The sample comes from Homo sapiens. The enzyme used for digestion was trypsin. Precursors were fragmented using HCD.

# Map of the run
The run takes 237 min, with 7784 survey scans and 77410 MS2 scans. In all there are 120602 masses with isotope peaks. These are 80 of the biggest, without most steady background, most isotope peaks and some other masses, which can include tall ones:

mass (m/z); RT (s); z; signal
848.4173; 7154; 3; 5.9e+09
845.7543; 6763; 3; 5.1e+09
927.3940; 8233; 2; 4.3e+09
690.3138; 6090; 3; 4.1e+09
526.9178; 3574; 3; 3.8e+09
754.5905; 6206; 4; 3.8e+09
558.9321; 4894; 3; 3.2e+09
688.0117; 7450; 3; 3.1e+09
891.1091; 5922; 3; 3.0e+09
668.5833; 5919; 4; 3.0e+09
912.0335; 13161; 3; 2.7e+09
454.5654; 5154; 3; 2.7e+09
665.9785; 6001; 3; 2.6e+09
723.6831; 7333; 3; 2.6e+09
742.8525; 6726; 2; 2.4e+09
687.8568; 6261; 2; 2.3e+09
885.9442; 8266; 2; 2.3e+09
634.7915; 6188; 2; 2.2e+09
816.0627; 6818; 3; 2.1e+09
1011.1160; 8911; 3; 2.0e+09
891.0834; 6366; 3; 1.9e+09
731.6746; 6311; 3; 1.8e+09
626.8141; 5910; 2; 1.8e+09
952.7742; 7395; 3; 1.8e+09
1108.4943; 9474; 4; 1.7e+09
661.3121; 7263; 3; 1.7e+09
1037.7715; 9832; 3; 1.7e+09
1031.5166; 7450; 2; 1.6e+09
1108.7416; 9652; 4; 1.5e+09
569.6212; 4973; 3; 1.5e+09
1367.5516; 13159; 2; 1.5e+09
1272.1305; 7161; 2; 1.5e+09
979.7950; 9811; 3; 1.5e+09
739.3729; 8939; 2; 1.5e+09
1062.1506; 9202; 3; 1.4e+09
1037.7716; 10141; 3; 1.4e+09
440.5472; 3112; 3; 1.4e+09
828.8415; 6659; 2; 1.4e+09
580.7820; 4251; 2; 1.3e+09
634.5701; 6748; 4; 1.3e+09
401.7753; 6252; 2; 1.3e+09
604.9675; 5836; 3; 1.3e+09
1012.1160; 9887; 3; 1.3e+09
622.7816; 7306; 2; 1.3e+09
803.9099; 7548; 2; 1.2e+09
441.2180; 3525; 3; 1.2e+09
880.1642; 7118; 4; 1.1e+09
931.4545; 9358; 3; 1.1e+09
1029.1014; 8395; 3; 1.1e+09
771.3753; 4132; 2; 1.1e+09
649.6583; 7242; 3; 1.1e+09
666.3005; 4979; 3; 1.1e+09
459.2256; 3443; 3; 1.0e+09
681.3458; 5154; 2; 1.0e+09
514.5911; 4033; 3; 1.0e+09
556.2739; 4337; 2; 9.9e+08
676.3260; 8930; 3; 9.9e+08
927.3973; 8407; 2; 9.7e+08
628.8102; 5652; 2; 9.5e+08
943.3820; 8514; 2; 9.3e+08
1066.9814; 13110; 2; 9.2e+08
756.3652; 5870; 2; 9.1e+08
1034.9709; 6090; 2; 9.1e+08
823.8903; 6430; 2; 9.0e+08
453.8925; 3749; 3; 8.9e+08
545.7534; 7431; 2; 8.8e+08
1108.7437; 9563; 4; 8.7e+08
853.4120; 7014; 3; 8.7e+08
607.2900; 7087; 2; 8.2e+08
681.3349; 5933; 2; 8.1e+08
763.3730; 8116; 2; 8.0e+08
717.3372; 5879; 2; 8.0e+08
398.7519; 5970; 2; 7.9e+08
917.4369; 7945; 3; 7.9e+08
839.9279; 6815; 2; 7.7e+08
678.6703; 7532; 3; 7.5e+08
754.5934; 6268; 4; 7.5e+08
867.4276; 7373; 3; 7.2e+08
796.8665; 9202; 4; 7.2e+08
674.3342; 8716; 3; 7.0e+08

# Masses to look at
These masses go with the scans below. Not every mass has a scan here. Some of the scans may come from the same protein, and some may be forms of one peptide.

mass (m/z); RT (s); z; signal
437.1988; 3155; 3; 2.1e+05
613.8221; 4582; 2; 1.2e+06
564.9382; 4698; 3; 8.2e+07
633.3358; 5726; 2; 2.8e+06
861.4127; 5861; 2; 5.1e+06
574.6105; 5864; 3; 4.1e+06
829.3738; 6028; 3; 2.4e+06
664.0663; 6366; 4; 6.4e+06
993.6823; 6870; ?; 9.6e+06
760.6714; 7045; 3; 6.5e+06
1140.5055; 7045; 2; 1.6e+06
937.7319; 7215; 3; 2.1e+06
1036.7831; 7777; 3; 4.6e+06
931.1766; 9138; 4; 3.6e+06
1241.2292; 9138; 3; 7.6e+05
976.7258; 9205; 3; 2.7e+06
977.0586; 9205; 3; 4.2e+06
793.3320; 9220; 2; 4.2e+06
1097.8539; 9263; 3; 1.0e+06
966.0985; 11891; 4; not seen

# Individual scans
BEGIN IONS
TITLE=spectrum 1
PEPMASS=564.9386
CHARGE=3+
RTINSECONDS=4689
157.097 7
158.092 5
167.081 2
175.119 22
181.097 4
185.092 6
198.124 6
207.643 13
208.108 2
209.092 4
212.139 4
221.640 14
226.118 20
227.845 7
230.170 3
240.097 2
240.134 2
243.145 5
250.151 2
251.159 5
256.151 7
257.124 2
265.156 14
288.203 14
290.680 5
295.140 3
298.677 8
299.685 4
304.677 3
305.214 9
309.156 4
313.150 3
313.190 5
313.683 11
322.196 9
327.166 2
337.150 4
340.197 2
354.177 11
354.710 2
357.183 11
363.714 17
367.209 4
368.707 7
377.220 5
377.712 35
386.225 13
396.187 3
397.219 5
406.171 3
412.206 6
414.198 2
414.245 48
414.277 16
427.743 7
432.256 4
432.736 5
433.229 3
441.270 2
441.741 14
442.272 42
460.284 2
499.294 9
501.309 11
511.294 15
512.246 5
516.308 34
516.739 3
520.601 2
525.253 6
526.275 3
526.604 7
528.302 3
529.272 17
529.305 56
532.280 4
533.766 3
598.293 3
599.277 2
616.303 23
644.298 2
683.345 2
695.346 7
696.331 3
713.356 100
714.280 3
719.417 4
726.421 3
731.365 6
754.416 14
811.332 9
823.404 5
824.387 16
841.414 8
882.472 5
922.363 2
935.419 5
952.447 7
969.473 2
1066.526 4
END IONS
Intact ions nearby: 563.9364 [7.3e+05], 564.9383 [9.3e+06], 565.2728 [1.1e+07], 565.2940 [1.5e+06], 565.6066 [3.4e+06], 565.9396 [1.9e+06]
Assigned peaks:
* 175.119 = y_1
* 442.272 = b_1
* 221.640 = b_1 2+
* 499.294 = b_2
* 250.151 = b_2 2+
* 299.685 = b_3 2+
* 158.092 = y_1-NH3
* 290.680 = b_3-H2O 2+
* 414.277 = a_1
* 532.280 = precursor-H3PO4 3+
* 305.214 = whole tag
Call: (tmtpro)-HGVHM(ox)MVAT(ph)PGR [0.50]; alternatively (tmtpro)-HGVHMM(ox)VAT(ph)PGR [0.25]
Localization is not certain.
Protein: Probable ATP-dependent RNA helicase DDX41 (DDX41, Q9UJV9), if the peptide is right

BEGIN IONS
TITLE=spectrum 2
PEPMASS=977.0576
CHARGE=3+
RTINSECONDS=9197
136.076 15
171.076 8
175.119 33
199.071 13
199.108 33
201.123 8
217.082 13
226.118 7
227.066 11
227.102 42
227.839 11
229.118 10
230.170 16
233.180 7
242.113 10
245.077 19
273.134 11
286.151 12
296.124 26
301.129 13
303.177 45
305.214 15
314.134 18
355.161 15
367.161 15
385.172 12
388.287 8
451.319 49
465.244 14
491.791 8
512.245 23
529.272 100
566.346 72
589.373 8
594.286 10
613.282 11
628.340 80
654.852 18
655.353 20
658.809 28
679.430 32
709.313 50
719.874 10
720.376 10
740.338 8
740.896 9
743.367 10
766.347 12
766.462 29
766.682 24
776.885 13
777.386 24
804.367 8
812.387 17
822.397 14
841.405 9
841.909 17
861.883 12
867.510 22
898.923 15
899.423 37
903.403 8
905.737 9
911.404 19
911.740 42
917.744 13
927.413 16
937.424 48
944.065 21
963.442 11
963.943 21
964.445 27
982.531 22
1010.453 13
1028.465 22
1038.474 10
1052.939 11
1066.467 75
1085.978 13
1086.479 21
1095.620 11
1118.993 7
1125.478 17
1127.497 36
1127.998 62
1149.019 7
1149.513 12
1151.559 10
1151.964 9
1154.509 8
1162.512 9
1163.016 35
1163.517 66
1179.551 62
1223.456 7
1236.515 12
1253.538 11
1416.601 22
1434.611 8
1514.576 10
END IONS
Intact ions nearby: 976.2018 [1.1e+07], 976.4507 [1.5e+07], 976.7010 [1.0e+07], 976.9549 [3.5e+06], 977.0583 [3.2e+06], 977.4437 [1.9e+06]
Assigned peaks:
* 175.119 = y_1
* 303.177 = y_2
* 529.272 = y_4
* 628.340 = y_5
* 743.367 = y_6
* 465.244 = b_1
* 594.286 = b_2
* 709.313 = b_3
* 822.397 = b_4
* 937.424 = b_5
* 1066.467 = b_6
* 1179.551 = b_7
* 658.809 = b_8 2+
* 740.338 = b_9 2+
* 804.367 = b_10 2+
* 861.883 = b_11 2+
* 286.151 = y_2-NH3
* 512.245 = y_4-NH3
* 812.387 = y_7-H3PO4
* 927.413 = y_8-H3PO4
* 1223.456 = y_10-H3PO4
* 1514.576 = y_12-H3PO4
* 903.403 = b_12-H3PO4 2+
* 1038.474 = a_6
* 1151.559 = a_7
* 944.065 = precursor-H3PO4 3+
* 355.161 = internal-PEQ
* 136.076 = immonium Y
* 305.214 = whole tag
Call: (tmtpro)-C(cam)EDLDELHYQDT(ph)DS(ph)DVPEQR picked at isotope +1 [0.98]
Protein: Myb-related protein B (MYBL2, P10244)

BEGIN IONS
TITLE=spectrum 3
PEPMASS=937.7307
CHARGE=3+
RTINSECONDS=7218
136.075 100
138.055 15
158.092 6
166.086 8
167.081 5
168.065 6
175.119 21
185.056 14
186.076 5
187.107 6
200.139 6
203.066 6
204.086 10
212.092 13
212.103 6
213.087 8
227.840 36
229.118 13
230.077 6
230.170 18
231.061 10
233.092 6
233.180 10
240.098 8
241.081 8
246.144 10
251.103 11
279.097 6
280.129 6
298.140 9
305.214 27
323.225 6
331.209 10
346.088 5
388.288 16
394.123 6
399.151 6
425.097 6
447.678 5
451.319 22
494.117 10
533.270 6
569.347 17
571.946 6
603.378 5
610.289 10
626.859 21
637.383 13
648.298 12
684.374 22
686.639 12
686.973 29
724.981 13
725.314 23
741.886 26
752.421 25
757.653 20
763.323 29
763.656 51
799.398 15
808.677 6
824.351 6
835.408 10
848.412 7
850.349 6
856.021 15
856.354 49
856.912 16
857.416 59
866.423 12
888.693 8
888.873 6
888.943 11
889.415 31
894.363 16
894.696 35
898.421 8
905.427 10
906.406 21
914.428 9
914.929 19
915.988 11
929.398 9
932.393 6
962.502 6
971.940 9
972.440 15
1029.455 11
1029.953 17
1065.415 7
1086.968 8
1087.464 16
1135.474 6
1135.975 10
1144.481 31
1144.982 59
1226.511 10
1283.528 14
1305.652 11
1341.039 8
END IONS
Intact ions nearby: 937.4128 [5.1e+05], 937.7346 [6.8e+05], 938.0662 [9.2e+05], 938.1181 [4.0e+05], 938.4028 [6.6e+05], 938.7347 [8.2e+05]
Assigned peaks:
* 246.144 = y_2
* 569.347 = b_4 2+
* 626.859 = b_5 2+
* 684.374 = b_6 2+
* 741.886 = b_7 2+
* 799.398 = b_8 2+
* 856.912 = b_9 2+
* 914.428 = b_10 2+
* 971.940 = b_11 2+
* 1029.455 = b_12 2+
* 1086.968 = b_13 2+
* 1144.481 = b_14 2+
* 1283.528 = b_16 2+
* 229.118 = y_2-NH3
* 905.427 = b_10-H2O 2+
* 1135.474 = b_14-H2O 2+
* 1135.975 = b_14-NH3 2+
* 346.088 = internal-DDD
* 394.123 = internal-DDY
* 136.075 = immonium Y
* 305.214 = whole tag
* 914.929 = b_10 2+ M+1
* 972.440 = b_11 2+ M+1
* 1029.953 = b_12 2+ M+1
* 1087.464 = b_13 2+ M+1
* 1144.982 = b_14 2+ M+1
Call: (tmtpro)-K(tmtpro)REDDDDDDDDDDDYDNL [0.99]
Protein: Transcription initiation factor TFIID subunit 9 (TAF9, Q16594)

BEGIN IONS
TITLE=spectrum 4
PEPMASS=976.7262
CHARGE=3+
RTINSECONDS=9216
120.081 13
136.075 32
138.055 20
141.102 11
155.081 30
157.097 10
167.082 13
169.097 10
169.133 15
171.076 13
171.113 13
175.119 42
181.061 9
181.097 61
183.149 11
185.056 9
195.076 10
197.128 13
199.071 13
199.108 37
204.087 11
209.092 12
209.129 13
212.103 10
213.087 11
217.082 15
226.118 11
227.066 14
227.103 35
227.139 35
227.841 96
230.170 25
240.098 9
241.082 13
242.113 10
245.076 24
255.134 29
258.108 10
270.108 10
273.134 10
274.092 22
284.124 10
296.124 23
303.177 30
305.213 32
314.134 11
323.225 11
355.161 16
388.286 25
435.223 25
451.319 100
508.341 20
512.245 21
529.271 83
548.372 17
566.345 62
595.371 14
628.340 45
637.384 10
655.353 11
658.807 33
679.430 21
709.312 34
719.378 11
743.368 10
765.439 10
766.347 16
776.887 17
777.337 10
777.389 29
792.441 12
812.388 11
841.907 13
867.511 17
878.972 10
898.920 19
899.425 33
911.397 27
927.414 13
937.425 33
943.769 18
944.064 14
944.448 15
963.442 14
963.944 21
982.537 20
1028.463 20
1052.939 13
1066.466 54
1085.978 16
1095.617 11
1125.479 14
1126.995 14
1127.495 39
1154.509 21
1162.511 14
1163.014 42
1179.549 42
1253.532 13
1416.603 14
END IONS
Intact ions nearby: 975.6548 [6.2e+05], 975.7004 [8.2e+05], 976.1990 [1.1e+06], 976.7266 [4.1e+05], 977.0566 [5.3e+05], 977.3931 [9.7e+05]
Assigned peaks:
* 175.119 = y_1
* 303.177 = y_2
* 529.271 = y_4
* 628.340 = y_5
* 743.368 = y_6
* 709.312 = b_3
* 937.425 = b_5
* 1066.466 = b_6
* 1179.549 = b_7
* 658.807 = b_8 2+
* 512.245 = y_4-NH3
* 812.388 = y_7-H3PO4
* 927.414 = y_8-H3PO4
* 1028.463 = y_9-H3PO4
* 944.064 = precursor-H3PO4 3+
* 355.161 = internal-PEQ
* 136.075 = immonium Y
* 305.213 = whole tag
Call: (tmtpro)-C(cam)EDLDELHY(ph)QDTDS(ph)DVPEQR [0.95]
Protein: Myb-related protein B (MYBL2, P10244)

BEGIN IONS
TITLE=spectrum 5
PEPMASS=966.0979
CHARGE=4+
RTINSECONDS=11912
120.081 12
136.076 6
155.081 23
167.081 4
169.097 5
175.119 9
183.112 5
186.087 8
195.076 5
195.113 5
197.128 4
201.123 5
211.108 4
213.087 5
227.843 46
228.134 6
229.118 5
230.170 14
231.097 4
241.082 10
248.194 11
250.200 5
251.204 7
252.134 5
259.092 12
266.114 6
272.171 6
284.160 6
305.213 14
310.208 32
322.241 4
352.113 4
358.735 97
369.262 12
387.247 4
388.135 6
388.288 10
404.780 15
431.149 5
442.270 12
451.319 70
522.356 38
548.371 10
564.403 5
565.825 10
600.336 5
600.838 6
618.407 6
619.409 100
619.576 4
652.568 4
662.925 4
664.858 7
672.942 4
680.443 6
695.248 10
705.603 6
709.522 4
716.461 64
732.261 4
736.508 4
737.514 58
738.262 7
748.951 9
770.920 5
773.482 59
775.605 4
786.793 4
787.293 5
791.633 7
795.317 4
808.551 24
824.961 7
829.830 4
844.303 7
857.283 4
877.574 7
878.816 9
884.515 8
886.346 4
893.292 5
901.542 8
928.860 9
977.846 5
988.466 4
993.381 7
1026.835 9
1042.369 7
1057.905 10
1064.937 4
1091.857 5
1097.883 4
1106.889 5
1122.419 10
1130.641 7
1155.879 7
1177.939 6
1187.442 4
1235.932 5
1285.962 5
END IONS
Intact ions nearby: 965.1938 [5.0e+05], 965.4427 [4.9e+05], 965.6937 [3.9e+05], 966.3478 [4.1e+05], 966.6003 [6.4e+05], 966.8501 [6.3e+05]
Assigned peaks: none
Call: unidentified

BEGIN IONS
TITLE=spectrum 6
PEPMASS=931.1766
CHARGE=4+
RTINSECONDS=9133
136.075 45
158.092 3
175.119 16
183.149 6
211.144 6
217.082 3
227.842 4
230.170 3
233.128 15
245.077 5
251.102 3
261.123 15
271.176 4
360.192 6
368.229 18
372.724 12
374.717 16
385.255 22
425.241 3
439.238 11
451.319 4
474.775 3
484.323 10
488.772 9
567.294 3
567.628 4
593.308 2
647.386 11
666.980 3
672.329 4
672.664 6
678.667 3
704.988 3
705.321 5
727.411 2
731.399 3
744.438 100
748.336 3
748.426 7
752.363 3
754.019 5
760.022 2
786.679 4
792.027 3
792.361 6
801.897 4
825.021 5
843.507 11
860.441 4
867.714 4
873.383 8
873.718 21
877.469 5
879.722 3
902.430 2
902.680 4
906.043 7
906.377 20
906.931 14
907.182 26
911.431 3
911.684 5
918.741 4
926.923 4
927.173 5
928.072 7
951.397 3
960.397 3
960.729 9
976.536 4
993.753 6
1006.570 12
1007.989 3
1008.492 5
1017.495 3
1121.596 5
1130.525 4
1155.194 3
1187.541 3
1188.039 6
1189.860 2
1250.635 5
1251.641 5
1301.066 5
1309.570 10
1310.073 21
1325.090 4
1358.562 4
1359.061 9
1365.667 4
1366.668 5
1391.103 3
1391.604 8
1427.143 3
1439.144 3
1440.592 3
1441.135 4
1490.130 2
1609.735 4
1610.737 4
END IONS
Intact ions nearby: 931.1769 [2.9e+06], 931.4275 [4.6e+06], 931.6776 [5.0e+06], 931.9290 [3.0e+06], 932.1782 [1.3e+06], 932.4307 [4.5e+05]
Assigned peaks:
* 175.119 = y_1
* 385.255 = y_3
* 484.323 = y_4
* 647.386 = y_5
* 744.438 = y_6
* 372.724 = y_6 2+
* 843.507 = y_7
* 1006.570 = y_8
* 1121.596 = y_9
* 1250.635 = y_10
* 1365.667 = y_11
* 1609.735 = y_13
* 748.426 = b_4
* 374.717 = b_4 2+
* 877.469 = b_5
* 439.238 = b_5 2+
* 976.536 = b_6
* 488.772 = b_6 2+
* 704.988 = b_17 3+
* 1358.562 = b_22 2+
* 906.043 = b_22 3+
* 960.397 = b_23 3+
* 158.092 = y_1-NH3
* 271.176 = y_2-NH3
* 368.229 = y_3-NH3
* 727.411 = y_6-NH3
* 731.399 = b_4-NH3
* 860.441 = b_5-NH3
* 1007.989 = b_17-H3PO4 2+
* 1187.541 = b_20-H3PO4 2+
* 1309.570 = b_22-H3PO4 2+
* 1391.103 = b_23-H3PO4 2+
* 926.923 = precursor-NH3 4+
* 183.149 = internal-PL-CO
* 211.144 = internal-PL
* 217.082 = internal-TD
* 233.128 = internal-PY-CO
* 245.077 = internal-DE
* 261.123 = internal-PY
* 360.192 = internal-YVP
* 136.075 = immonium Y
* 705.321 = b_17 3+ M+1
* 906.377 = b_22 3+ M+1
* 927.173 = precursor-NH3 4+ M+1
* 960.729 = b_23 3+ M+1
* 1008.492 = b_17-H3PO4 2+ M+1
* 1188.039 = b_20-H3PO4 2+ M+1
* 1251.641 = y_10 M+1
* 1310.073 = b_22-H3PO4 2+ M+1
* 1359.061 = b_22 2+ M+1
* 1366.668 = y_11 M+1
* 1391.604 = b_23-H3PO4 2+ M+1
* 1610.737 = y_13 M+1
Call: (tmtpro)-ARTDEVPAGGSRS(ph)EAEDEDDEDYVPYVPLR [0.45]; alternatively (tmtpro)-ARTDEVPAGGS(ph)RSEAEDEDDEDYVPYVPLR [0.40]
Localization is not certain.
Protein: Probable ATP-dependent RNA helicase DDX41 (DDX41, Q9UJV9)

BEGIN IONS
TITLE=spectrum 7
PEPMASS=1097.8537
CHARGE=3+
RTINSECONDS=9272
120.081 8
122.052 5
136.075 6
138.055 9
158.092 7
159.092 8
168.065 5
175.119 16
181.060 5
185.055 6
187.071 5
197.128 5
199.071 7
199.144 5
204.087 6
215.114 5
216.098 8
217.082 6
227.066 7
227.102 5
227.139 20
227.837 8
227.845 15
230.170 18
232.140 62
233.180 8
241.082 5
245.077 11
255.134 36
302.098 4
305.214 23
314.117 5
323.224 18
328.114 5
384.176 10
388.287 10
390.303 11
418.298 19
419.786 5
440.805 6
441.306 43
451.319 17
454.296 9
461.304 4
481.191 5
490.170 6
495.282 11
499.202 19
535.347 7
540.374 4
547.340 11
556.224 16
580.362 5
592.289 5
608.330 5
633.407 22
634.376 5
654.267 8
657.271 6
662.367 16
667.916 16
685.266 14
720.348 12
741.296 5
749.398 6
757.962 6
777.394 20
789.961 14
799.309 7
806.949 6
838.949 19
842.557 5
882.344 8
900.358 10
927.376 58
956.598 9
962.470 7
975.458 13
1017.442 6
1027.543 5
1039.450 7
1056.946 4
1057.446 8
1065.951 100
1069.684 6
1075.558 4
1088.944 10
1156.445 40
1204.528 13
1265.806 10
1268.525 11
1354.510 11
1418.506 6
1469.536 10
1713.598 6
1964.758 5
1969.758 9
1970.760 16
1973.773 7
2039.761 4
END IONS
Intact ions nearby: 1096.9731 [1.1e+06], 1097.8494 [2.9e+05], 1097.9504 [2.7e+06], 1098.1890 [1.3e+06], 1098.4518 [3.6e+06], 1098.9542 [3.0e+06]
Assigned peaks: none
Call: no peptide assigned
Several fragments fit a peptide of similar m/z: (tmtpro)-IEDDM(ox)DGGDWSFC(cam)DGR, 2+, precursor 1097.95. Ions: y_1 175.119, y_2 232.140, b_2 547.340, y_5 654.267, b_3 662.367, y_6 741.296, b_4 777.394, y_7 927.376, y_10 1156.445, b_9 1268.525, y_12 1418.506

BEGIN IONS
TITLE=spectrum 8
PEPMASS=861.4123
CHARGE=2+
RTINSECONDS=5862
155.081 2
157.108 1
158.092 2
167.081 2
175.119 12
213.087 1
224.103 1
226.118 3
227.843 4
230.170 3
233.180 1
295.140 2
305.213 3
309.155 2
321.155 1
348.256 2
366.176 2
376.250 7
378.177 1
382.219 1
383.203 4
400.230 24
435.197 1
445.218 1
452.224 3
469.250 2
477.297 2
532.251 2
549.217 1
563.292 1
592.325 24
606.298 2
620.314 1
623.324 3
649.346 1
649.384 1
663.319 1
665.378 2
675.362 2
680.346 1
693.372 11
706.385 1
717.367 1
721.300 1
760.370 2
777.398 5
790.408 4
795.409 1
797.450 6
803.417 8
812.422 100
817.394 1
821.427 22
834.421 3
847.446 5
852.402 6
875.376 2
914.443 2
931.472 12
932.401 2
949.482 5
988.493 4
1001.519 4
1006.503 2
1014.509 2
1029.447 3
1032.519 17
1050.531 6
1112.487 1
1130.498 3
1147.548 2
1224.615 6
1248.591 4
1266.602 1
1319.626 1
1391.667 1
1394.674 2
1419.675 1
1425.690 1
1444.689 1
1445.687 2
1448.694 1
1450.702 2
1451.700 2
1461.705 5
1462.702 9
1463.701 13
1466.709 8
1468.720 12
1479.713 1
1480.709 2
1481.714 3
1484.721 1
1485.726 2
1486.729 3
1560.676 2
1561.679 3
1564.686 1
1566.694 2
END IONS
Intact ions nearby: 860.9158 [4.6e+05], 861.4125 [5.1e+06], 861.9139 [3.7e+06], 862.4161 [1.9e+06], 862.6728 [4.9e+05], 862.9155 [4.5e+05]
Assigned peaks:
* 175.119 = y_1
* 400.230 = y_3
* 721.300 = y_6
* 875.376 = y_8
* 932.401 = y_9
* 1029.447 = y_10
* 1130.498 = y_11
* 376.250 = b_1
* 477.297 = b_2
* 592.325 = b_3
* 693.372 = b_4
* 847.446 = b_6
* 1001.519 = b_8
* 157.108 = y_1-H2O
* 158.092 = y_1-NH3
* 382.219 = y_3-H2O
* 383.203 = y_3-NH3
* 469.250 = y_4-H3PO4
* 549.217 = y_4-H2O
* 623.324 = y_6-H3PO4
* 680.346 = y_7-H3PO4
* 777.398 = y_8-H3PO4
* 834.421 = y_9-H3PO4
* 931.472 = y_10-H3PO4
* 1032.519 = y_11-H3PO4
* 1112.487 = y_11-H2O
* 1147.548 = y_12-H3PO4
* 1248.591 = y_13-H3PO4
* 675.362 = b_4-H2O
* 1224.615 = b_11-H3PO4
* 348.256 = a_1
* 665.378 = a_4
* 812.422 = precursor-H3PO4 2+
* 852.402 = precursor-H2O 2+
* 155.081 = internal-PG
* 226.118 = internal-PQ
* 309.155 = internal-PGPG
* 305.213 = whole tag
Call: (tmtpro)-ATDTPGPGPGS(ph)PQR [0.99]
Protein: Voltage-dependent T-type calcium channel subunit alpha-1H (CACNA1H, O95180)

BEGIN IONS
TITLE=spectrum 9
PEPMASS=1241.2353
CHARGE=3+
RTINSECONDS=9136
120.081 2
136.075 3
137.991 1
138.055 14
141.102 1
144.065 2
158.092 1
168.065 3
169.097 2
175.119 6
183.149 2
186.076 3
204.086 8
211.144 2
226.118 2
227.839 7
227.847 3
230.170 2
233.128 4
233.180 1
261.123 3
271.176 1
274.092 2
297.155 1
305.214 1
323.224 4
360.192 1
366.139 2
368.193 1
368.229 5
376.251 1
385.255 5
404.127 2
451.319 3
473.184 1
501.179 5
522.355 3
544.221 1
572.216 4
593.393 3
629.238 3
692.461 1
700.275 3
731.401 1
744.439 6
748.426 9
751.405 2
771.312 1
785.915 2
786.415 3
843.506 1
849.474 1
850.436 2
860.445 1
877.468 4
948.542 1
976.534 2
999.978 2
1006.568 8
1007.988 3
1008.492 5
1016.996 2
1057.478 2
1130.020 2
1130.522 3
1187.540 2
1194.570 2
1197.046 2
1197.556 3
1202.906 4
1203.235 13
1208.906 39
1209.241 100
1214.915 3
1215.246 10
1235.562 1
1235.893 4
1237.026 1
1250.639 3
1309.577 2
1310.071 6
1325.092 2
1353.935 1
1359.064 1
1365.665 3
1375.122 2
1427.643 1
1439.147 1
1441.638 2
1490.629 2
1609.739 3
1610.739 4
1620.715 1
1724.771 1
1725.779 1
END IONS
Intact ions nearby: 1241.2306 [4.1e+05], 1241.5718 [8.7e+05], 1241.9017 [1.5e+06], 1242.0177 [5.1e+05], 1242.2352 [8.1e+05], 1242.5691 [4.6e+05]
Assigned peaks:
* 175.119 = y_1
* 385.255 = y_3
* 744.439 = y_6
* 843.506 = y_7
* 1006.568 = y_8
* 1250.639 = y_10
* 1365.665 = y_11
* 1609.739 = y_13
* 1724.771 = y_14
* 376.251 = b_1
* 748.426 = b_4
* 877.468 = b_5
* 976.534 = b_6
* 751.405 = b_12 2+
* 158.092 = y_1-NH3
* 271.176 = y_2-NH3
* 368.229 = y_3-NH3
* 731.401 = b_4-NH3
* 860.445 = b_5-NH3
* 785.915 = b_13-H3PO4 2+
* 850.436 = b_14-H3PO4 2+
* 1007.988 = b_17-H3PO4 2+
* 1130.020 = b_19-H3PO4 2+
* 1187.540 = b_20-H3PO4 2+
* 1309.577 = b_22-H3PO4 2+
* 849.474 = a_5
* 948.542 = a_6
* 1235.562 = precursor-NH3 3+
* 136.075 = immonium Y
* 305.214 = whole tag
* 786.415 = b_13-H3PO4 2+ M+1
* 1008.492 = b_17-H3PO4 2+ M+1
* 1130.522 = b_19-H3PO4 2+ M+1
* 1235.893 = precursor-NH3 3+ M+1
* 1310.071 = b_22-H3PO4 2+ M+1
* 1610.739 = y_13 M+1
* 1725.779 = y_14 M+1
Call: (tmtpro)-ARTDEVPAGGSRS(ph)EAEDEDDEDYVPYVPLR [0.85]; alternatively (tmtpro)-ARTDEVPAGGS(ph)RSEAEDEDDEDYVPYVPLR [0.15]
Localization is not certain.
Protein: Probable ATP-dependent RNA helicase DDX41 (DDX41, Q9UJV9)

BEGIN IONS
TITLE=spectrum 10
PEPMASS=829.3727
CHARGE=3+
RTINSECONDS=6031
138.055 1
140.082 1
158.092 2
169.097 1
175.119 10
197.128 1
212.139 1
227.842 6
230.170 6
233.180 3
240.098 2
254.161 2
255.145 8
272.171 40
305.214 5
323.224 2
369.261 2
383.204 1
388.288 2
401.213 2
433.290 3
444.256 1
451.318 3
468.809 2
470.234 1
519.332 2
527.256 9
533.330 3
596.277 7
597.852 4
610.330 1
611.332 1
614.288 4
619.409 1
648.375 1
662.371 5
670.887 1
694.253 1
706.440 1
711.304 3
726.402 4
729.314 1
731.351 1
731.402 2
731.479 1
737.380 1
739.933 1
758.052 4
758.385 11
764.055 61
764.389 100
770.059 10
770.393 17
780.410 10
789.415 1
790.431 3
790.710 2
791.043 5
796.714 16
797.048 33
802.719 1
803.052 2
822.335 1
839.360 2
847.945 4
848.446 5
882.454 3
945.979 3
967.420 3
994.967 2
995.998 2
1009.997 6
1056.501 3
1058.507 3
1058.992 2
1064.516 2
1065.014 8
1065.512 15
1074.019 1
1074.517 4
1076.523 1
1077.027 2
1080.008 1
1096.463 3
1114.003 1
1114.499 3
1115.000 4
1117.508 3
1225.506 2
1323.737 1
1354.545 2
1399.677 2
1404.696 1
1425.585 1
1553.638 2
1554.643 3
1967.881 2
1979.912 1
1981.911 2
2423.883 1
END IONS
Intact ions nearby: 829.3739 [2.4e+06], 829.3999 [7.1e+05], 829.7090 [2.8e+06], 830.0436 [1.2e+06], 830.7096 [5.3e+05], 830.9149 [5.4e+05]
Assigned peaks:
* 175.119 = y_1
* 272.171 = y_2
* 401.213 = y_3
* 369.261 = b_1 2+
* 433.290 = b_3 2+
* 468.809 = b_4 2+
* 533.330 = b_5 2+
* 597.852 = b_6 2+
* 1323.737 = b_7
* 662.371 = b_7 2+
* 726.402 = b_8 2+
* 790.431 = b_9 2+
* 847.945 = b_10 2+
* 158.092 = y_1-NH3
* 254.161 = y_2-H2O
* 255.145 = y_2-NH3
* 383.204 = y_3-H2O
* 470.234 = y_4-H3PO4
* 527.256 = y_5-H3PO4
* 694.253 = y_6-H3PO4
* 882.454 = b_11-H3PO4 2+
* 1058.992 = b_14-H3PO4 2+
* 796.714 = precursor-H3PO4 3+
* 305.214 = whole tag
* 797.048 = precursor-H3PO4 3+ M+1
* 848.446 = b_10 2+ M+1
Call: (tmtpro)-K(tmtpro)GAAEEEQQDS(ph)GS(ph)EPR [0.99]
Protein: Probable ATP-dependent RNA helicase DDX41 (DDX41, Q9UJV9)

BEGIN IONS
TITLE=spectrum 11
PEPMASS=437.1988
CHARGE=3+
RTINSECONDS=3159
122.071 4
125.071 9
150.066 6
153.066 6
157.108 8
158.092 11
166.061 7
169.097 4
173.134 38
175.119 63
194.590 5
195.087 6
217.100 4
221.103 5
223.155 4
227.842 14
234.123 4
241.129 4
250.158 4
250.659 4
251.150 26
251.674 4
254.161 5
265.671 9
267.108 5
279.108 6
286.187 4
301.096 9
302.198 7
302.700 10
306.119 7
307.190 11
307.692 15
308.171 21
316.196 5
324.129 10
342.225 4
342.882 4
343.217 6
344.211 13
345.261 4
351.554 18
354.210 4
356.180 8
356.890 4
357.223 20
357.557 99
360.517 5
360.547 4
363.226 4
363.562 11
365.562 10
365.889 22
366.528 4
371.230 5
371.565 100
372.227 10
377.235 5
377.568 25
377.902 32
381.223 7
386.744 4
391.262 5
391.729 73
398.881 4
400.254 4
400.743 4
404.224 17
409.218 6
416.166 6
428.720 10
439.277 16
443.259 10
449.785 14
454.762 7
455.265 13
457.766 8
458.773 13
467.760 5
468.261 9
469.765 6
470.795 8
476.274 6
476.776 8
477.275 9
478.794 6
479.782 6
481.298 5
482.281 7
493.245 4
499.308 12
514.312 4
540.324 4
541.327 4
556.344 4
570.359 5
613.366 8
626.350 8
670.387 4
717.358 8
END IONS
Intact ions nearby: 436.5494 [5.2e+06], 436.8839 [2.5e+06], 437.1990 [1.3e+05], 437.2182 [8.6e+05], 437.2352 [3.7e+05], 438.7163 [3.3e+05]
Assigned peaks: none
Call: no confident match

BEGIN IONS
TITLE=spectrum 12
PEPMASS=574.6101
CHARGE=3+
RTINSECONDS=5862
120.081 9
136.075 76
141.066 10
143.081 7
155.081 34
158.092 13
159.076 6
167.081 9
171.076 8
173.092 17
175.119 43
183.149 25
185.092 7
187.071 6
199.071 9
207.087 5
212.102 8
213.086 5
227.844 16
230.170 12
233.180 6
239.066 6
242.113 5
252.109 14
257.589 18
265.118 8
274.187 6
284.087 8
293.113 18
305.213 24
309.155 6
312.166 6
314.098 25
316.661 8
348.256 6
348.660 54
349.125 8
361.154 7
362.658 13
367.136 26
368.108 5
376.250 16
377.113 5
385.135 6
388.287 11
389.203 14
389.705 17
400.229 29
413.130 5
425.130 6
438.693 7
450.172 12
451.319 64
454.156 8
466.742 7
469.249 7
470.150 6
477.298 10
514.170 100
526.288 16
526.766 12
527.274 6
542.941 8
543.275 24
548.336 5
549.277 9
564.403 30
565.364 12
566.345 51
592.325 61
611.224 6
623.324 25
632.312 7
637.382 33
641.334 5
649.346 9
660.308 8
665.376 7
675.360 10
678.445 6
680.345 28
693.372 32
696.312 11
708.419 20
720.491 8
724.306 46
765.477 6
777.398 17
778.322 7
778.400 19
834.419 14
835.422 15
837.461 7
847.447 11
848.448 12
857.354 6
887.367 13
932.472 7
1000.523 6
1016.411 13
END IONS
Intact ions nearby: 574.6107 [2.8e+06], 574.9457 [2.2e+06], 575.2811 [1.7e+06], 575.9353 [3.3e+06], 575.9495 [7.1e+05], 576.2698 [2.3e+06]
The same neutral mass as scan 8, in a different charge state and at about the same time. Recurring here: that scan's b_1, b_2, b_3, b_4, b_6, y_1 and y_3.
Assigned peaks:
* 175.119 = y_1
* 400.229 = y_3
* 361.154 = y_6 2+
* 778.322 = y_7
* 376.250 = b_1
* 477.298 = b_2
* 592.325 = b_3
* 693.372 = b_4
* 847.447 = b_6
* 158.092 = y_1-NH3
* 469.249 = y_4-H3PO4
* 623.324 = y_6-H3PO4
* 312.166 = y_6-H3PO4 2+
* 680.345 = y_7-H3PO4
* 777.398 = y_8-H3PO4
* 389.203 = y_8-H3PO4 2+
* 834.419 = y_9-H3PO4
* 675.360 = b_4-H2O
* 348.256 = a_1
* 665.376 = a_4
* 212.102 = internal-GPG
* 309.155 = internal-PGPG
* 305.213 = whole tag
* 848.448 = b_6 M+1
Call: (tmtpro)-ATDTPGPGPGS(ph)PQR [0.99]
Protein: Voltage-dependent T-type calcium channel subunit alpha-1H (CACNA1H, O95180)

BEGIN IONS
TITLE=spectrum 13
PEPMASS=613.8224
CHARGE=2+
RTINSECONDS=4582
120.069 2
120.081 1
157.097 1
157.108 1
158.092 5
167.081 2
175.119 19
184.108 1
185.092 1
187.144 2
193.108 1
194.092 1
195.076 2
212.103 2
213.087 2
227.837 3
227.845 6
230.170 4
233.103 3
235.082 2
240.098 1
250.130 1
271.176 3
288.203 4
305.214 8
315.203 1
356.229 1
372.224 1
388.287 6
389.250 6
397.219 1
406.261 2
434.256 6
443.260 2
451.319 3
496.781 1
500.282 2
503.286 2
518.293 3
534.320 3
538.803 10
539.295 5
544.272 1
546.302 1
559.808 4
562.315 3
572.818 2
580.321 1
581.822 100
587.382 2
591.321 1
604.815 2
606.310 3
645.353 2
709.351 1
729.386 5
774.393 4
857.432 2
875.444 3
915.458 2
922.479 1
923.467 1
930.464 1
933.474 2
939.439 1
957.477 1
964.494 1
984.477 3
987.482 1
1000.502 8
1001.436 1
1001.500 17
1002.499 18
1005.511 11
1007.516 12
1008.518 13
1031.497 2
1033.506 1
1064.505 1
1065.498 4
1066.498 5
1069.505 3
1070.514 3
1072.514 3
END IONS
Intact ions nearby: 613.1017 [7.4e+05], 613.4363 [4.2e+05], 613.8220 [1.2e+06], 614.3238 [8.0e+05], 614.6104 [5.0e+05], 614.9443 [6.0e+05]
Assigned peaks:
* 175.119 = y_1
* 288.203 = y_2
* 389.250 = y_3
* 518.293 = y_4
* 434.256 = b_1
* 562.315 = b_2
* 709.351 = b_3
* 939.439 = b_5
* 157.108 = y_1-H2O
* 158.092 = y_1-NH3
* 271.176 = y_2-NH3
* 372.224 = y_3-NH3
* 500.282 = y_4-H2O
* 729.386 = y_6-CH4SO
* 645.353 = b_3-CH4SO
* 774.393 = b_4-CH4SO
* 875.444 = b_5-CH4SO
* 406.261 = a_1
* 534.320 = a_2
* 581.822 = precursor-CH4SO 2+
* 604.815 = precursor-H2O 2+
* 305.214 = whole tag
Call: (tmtpro)-EQM(ox)ETIR [0.99]
Protein: Probable ATP-dependent RNA helicase DDX41 (DDX41, Q9UJV9)

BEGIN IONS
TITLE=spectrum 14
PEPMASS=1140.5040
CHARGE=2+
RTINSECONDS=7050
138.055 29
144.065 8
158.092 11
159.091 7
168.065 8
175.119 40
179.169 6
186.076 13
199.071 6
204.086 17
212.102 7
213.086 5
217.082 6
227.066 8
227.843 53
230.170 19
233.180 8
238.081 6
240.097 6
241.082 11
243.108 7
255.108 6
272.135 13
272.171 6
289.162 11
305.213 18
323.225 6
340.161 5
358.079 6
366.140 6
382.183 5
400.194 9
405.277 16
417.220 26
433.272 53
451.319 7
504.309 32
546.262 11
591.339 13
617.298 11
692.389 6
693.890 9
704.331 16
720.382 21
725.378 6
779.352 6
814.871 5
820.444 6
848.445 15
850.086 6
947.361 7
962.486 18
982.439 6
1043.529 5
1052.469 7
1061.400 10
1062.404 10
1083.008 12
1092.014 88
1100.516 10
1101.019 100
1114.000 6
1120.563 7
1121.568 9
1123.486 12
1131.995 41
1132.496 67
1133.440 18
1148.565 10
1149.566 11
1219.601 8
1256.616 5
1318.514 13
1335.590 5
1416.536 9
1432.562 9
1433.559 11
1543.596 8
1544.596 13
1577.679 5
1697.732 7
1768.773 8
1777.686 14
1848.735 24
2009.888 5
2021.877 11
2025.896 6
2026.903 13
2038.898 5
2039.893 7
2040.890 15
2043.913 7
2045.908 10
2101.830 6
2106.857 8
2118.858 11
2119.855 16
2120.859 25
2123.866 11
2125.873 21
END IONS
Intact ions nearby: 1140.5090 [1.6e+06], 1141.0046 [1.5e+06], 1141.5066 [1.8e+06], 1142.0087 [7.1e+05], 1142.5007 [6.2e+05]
Assigned peaks:
* 175.119 = y_1
* 289.162 = y_2
* 417.220 = y_3
* 546.262 = y_4
* 617.298 = y_5
* 704.331 = y_6
* 947.361 = y_7
* 1061.400 = y_8
* 1318.514 = y_10
* 1432.562 = y_11
* 433.272 = b_1
* 504.309 = b_2
* 591.339 = b_3
* 720.382 = b_4
* 848.445 = b_5
* 962.486 = b_6
* 1148.565 = b_7
* 1219.601 = b_8
* 158.092 = y_1-NH3
* 272.135 = y_2-NH3
* 400.194 = y_3-NH3
* 1543.596 = y_12-NH3
* 405.277 = a_1
* 692.389 = a_4
* 820.444 = a_5
* 1120.563 = a_7
* 1131.995 = precursor-NH3 2+
* 159.091 = immonium W
* 305.213 = whole tag
* 1062.404 = y_8 M+1
* 1121.568 = a_7 M+1
* 1132.496 = precursor-NH3 2+ M+1
* 1149.566 = b_7 M+1
* 1433.559 = y_11 M+1
* 1544.596 = y_12-NH3 M+1
Call: (tmtpro)-QASEQNWANY(ph)SAEQNR [0.99]
Protein: Gap junction alpha-1 protein (GJA1, P17302)

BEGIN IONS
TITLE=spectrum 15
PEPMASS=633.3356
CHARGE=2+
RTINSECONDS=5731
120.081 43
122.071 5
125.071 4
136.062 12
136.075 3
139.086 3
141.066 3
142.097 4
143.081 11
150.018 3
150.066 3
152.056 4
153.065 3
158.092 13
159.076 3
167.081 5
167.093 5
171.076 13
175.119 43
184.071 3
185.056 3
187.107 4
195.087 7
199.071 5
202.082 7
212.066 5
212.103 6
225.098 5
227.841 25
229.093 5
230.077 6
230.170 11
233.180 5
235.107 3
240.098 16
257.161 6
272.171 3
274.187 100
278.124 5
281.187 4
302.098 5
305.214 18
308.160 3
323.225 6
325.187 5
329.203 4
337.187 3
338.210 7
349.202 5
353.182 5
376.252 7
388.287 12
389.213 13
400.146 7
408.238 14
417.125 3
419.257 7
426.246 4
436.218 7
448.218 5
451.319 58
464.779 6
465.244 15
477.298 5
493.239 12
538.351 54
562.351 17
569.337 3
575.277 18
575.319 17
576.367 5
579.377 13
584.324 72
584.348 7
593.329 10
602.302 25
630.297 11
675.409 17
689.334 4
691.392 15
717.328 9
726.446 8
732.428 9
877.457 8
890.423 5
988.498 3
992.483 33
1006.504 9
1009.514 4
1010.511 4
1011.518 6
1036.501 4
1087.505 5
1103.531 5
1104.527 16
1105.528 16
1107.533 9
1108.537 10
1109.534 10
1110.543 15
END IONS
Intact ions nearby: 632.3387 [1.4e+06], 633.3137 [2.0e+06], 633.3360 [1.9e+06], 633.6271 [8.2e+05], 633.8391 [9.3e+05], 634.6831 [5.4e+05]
Assigned peaks:
* 175.119 = y_1
* 274.187 = y_2
* 389.213 = y_3
* 575.277 = y_5
* 890.423 = y_8
* 376.252 = b_1
* 477.298 = b_2
* 576.367 = b_3
* 691.392 = b_4
* 877.457 = b_6
* 992.483 = b_7
* 158.092 = y_1-NH3
* 257.161 = y_2-NH3
* 302.098 = internal-DAD
* 417.125 = internal-DADD
* 305.214 = whole tag
Call: (tmtpro)-ATVDADDVR [0.99]
Protein: Transcription initiation factor TFIID subunit 9 (TAF9, Q16594)

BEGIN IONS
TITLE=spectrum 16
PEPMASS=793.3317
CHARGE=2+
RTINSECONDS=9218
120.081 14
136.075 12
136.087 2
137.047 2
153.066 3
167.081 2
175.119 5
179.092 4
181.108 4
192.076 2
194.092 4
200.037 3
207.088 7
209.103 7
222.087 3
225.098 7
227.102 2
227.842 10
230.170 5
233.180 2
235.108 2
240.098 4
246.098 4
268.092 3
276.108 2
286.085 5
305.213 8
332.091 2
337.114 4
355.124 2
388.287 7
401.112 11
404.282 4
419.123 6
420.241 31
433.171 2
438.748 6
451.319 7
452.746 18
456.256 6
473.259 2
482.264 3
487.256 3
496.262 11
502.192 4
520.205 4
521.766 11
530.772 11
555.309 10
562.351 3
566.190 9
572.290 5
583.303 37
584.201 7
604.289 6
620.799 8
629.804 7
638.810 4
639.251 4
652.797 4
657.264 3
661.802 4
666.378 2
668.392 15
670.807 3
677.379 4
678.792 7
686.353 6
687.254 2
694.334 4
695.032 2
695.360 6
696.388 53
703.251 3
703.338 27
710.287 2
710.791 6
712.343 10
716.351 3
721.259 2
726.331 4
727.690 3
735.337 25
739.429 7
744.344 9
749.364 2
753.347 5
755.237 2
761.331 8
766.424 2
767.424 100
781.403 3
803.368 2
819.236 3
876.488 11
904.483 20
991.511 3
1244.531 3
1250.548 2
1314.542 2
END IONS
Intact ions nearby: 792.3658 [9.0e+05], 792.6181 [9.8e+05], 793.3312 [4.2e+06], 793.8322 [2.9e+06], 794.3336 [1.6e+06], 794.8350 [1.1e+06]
Assigned peaks:
* 819.236 = y_6
* 420.241 = b_1
* 583.303 = b_2
* 696.388 = b_3
* 767.424 = b_4
* 904.483 = b_5
* 452.746 = b_5 2+
* 991.511 = b_6
* 496.262 = b_6 2+
* 710.791 = b_9 2+
* 584.201 = y_5-H3PO4
* 721.259 = y_6-H3PO4
* 755.237 = y_6-CH4SO
* 401.112 = y_6-H2O 2+
* 487.256 = b_6-H2O 2+
* 530.772 = b_7-H3PO4 2+
* 604.289 = b_8-H3PO4 2+
* 661.802 = b_9-H3PO4 2+
* 555.309 = a_2
* 668.392 = a_3
* 739.429 = a_4
* 876.488 = a_5
* 744.344 = precursor-H3PO4 2+
* 761.331 = precursor-CH4SO 2+
* 181.108 = internal-AH-CO
* 207.088 = internal-HS-H2O
* 209.103 = internal-AH
* 225.098 = internal-HS
* 120.081 = immonium F
* 136.075 = immonium Y
* 305.213 = whole tag
Call: (tmtpro)-DYLAHSS(ph)M(ox)DF [0.95]
Protein: Probable ATP-dependent RNA helicase DDX41 (DDX41, Q9UJV9)

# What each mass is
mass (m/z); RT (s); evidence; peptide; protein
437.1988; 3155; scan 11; unknown; -
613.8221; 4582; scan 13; (tmtpro)-EQM(ox)ETIR; DDX41
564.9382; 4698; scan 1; (tmtpro)-HGVHM(ox)MVAT(ph)PGR (uncertain); DDX41, if the peptide is right
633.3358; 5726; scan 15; (tmtpro)-ATVDADDVR; TAF9
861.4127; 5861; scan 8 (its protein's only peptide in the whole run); (tmtpro)-ATDTPGPGPGS(ph)PQR; CACNA1H (rests on one peptide)
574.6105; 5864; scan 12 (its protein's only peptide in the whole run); (tmtpro)-ATDTPGPGPGS(ph)PQR; CACNA1H (rests on one peptide)
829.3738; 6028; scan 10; (tmtpro)-K(tmtpro)GAAEEEQQDS(ph)GS(ph)EPR; DDX41
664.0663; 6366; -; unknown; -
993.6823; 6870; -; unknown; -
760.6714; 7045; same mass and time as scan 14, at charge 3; (tmtpro)-QASEQNWANY(ph)SAEQNR; GJA1
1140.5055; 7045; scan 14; (tmtpro)-QASEQNWANY(ph)SAEQNR; GJA1
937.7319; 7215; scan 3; (tmtpro)-K(tmtpro)REDDDDDDDDDDDYDNL; TAF9
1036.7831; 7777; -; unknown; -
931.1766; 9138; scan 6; (tmtpro)-ARTDEVPAGGSRS(ph)EAEDEDDEDYVPYVPLR (site uncertain); DDX41
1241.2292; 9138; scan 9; (tmtpro)-ARTDEVPAGGSRS(ph)EAEDEDDEDYVPYVPLR (site uncertain); DDX41
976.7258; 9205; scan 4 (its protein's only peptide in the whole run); (tmtpro)-C(cam)EDLDELHY(ph)QDTDS(ph)DVPEQR; MYBL2 (rests on one peptide)
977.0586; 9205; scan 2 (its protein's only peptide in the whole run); (tmtpro)-C(cam)EDLDELHYQDT(ph)DS(ph)DVPEQR picked at isotope +1; MYBL2 (rests on one peptide)
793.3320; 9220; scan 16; (tmtpro)-DYLAHSS(ph)M(ox)DF; DDX41
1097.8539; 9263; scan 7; unknown; -
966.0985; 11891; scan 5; unknown; -

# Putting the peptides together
- Scans 3 and 15: 2 peptides of Transcription initiation factor TFIID subunit 9 (TAF9, Q16594). These scans cover residues 64-72 and 247-264 of its 264 residues.
- Scans 6, 9, 10, 13 and 16: 4 peptides of Probable ATP-dependent RNA helicase DDX41 (DDX41, Q9UJV9). These scans cover residues 11-40, 56-71, 305-311 and 613-622 of its 622 residues. Scan 1 may belong here too.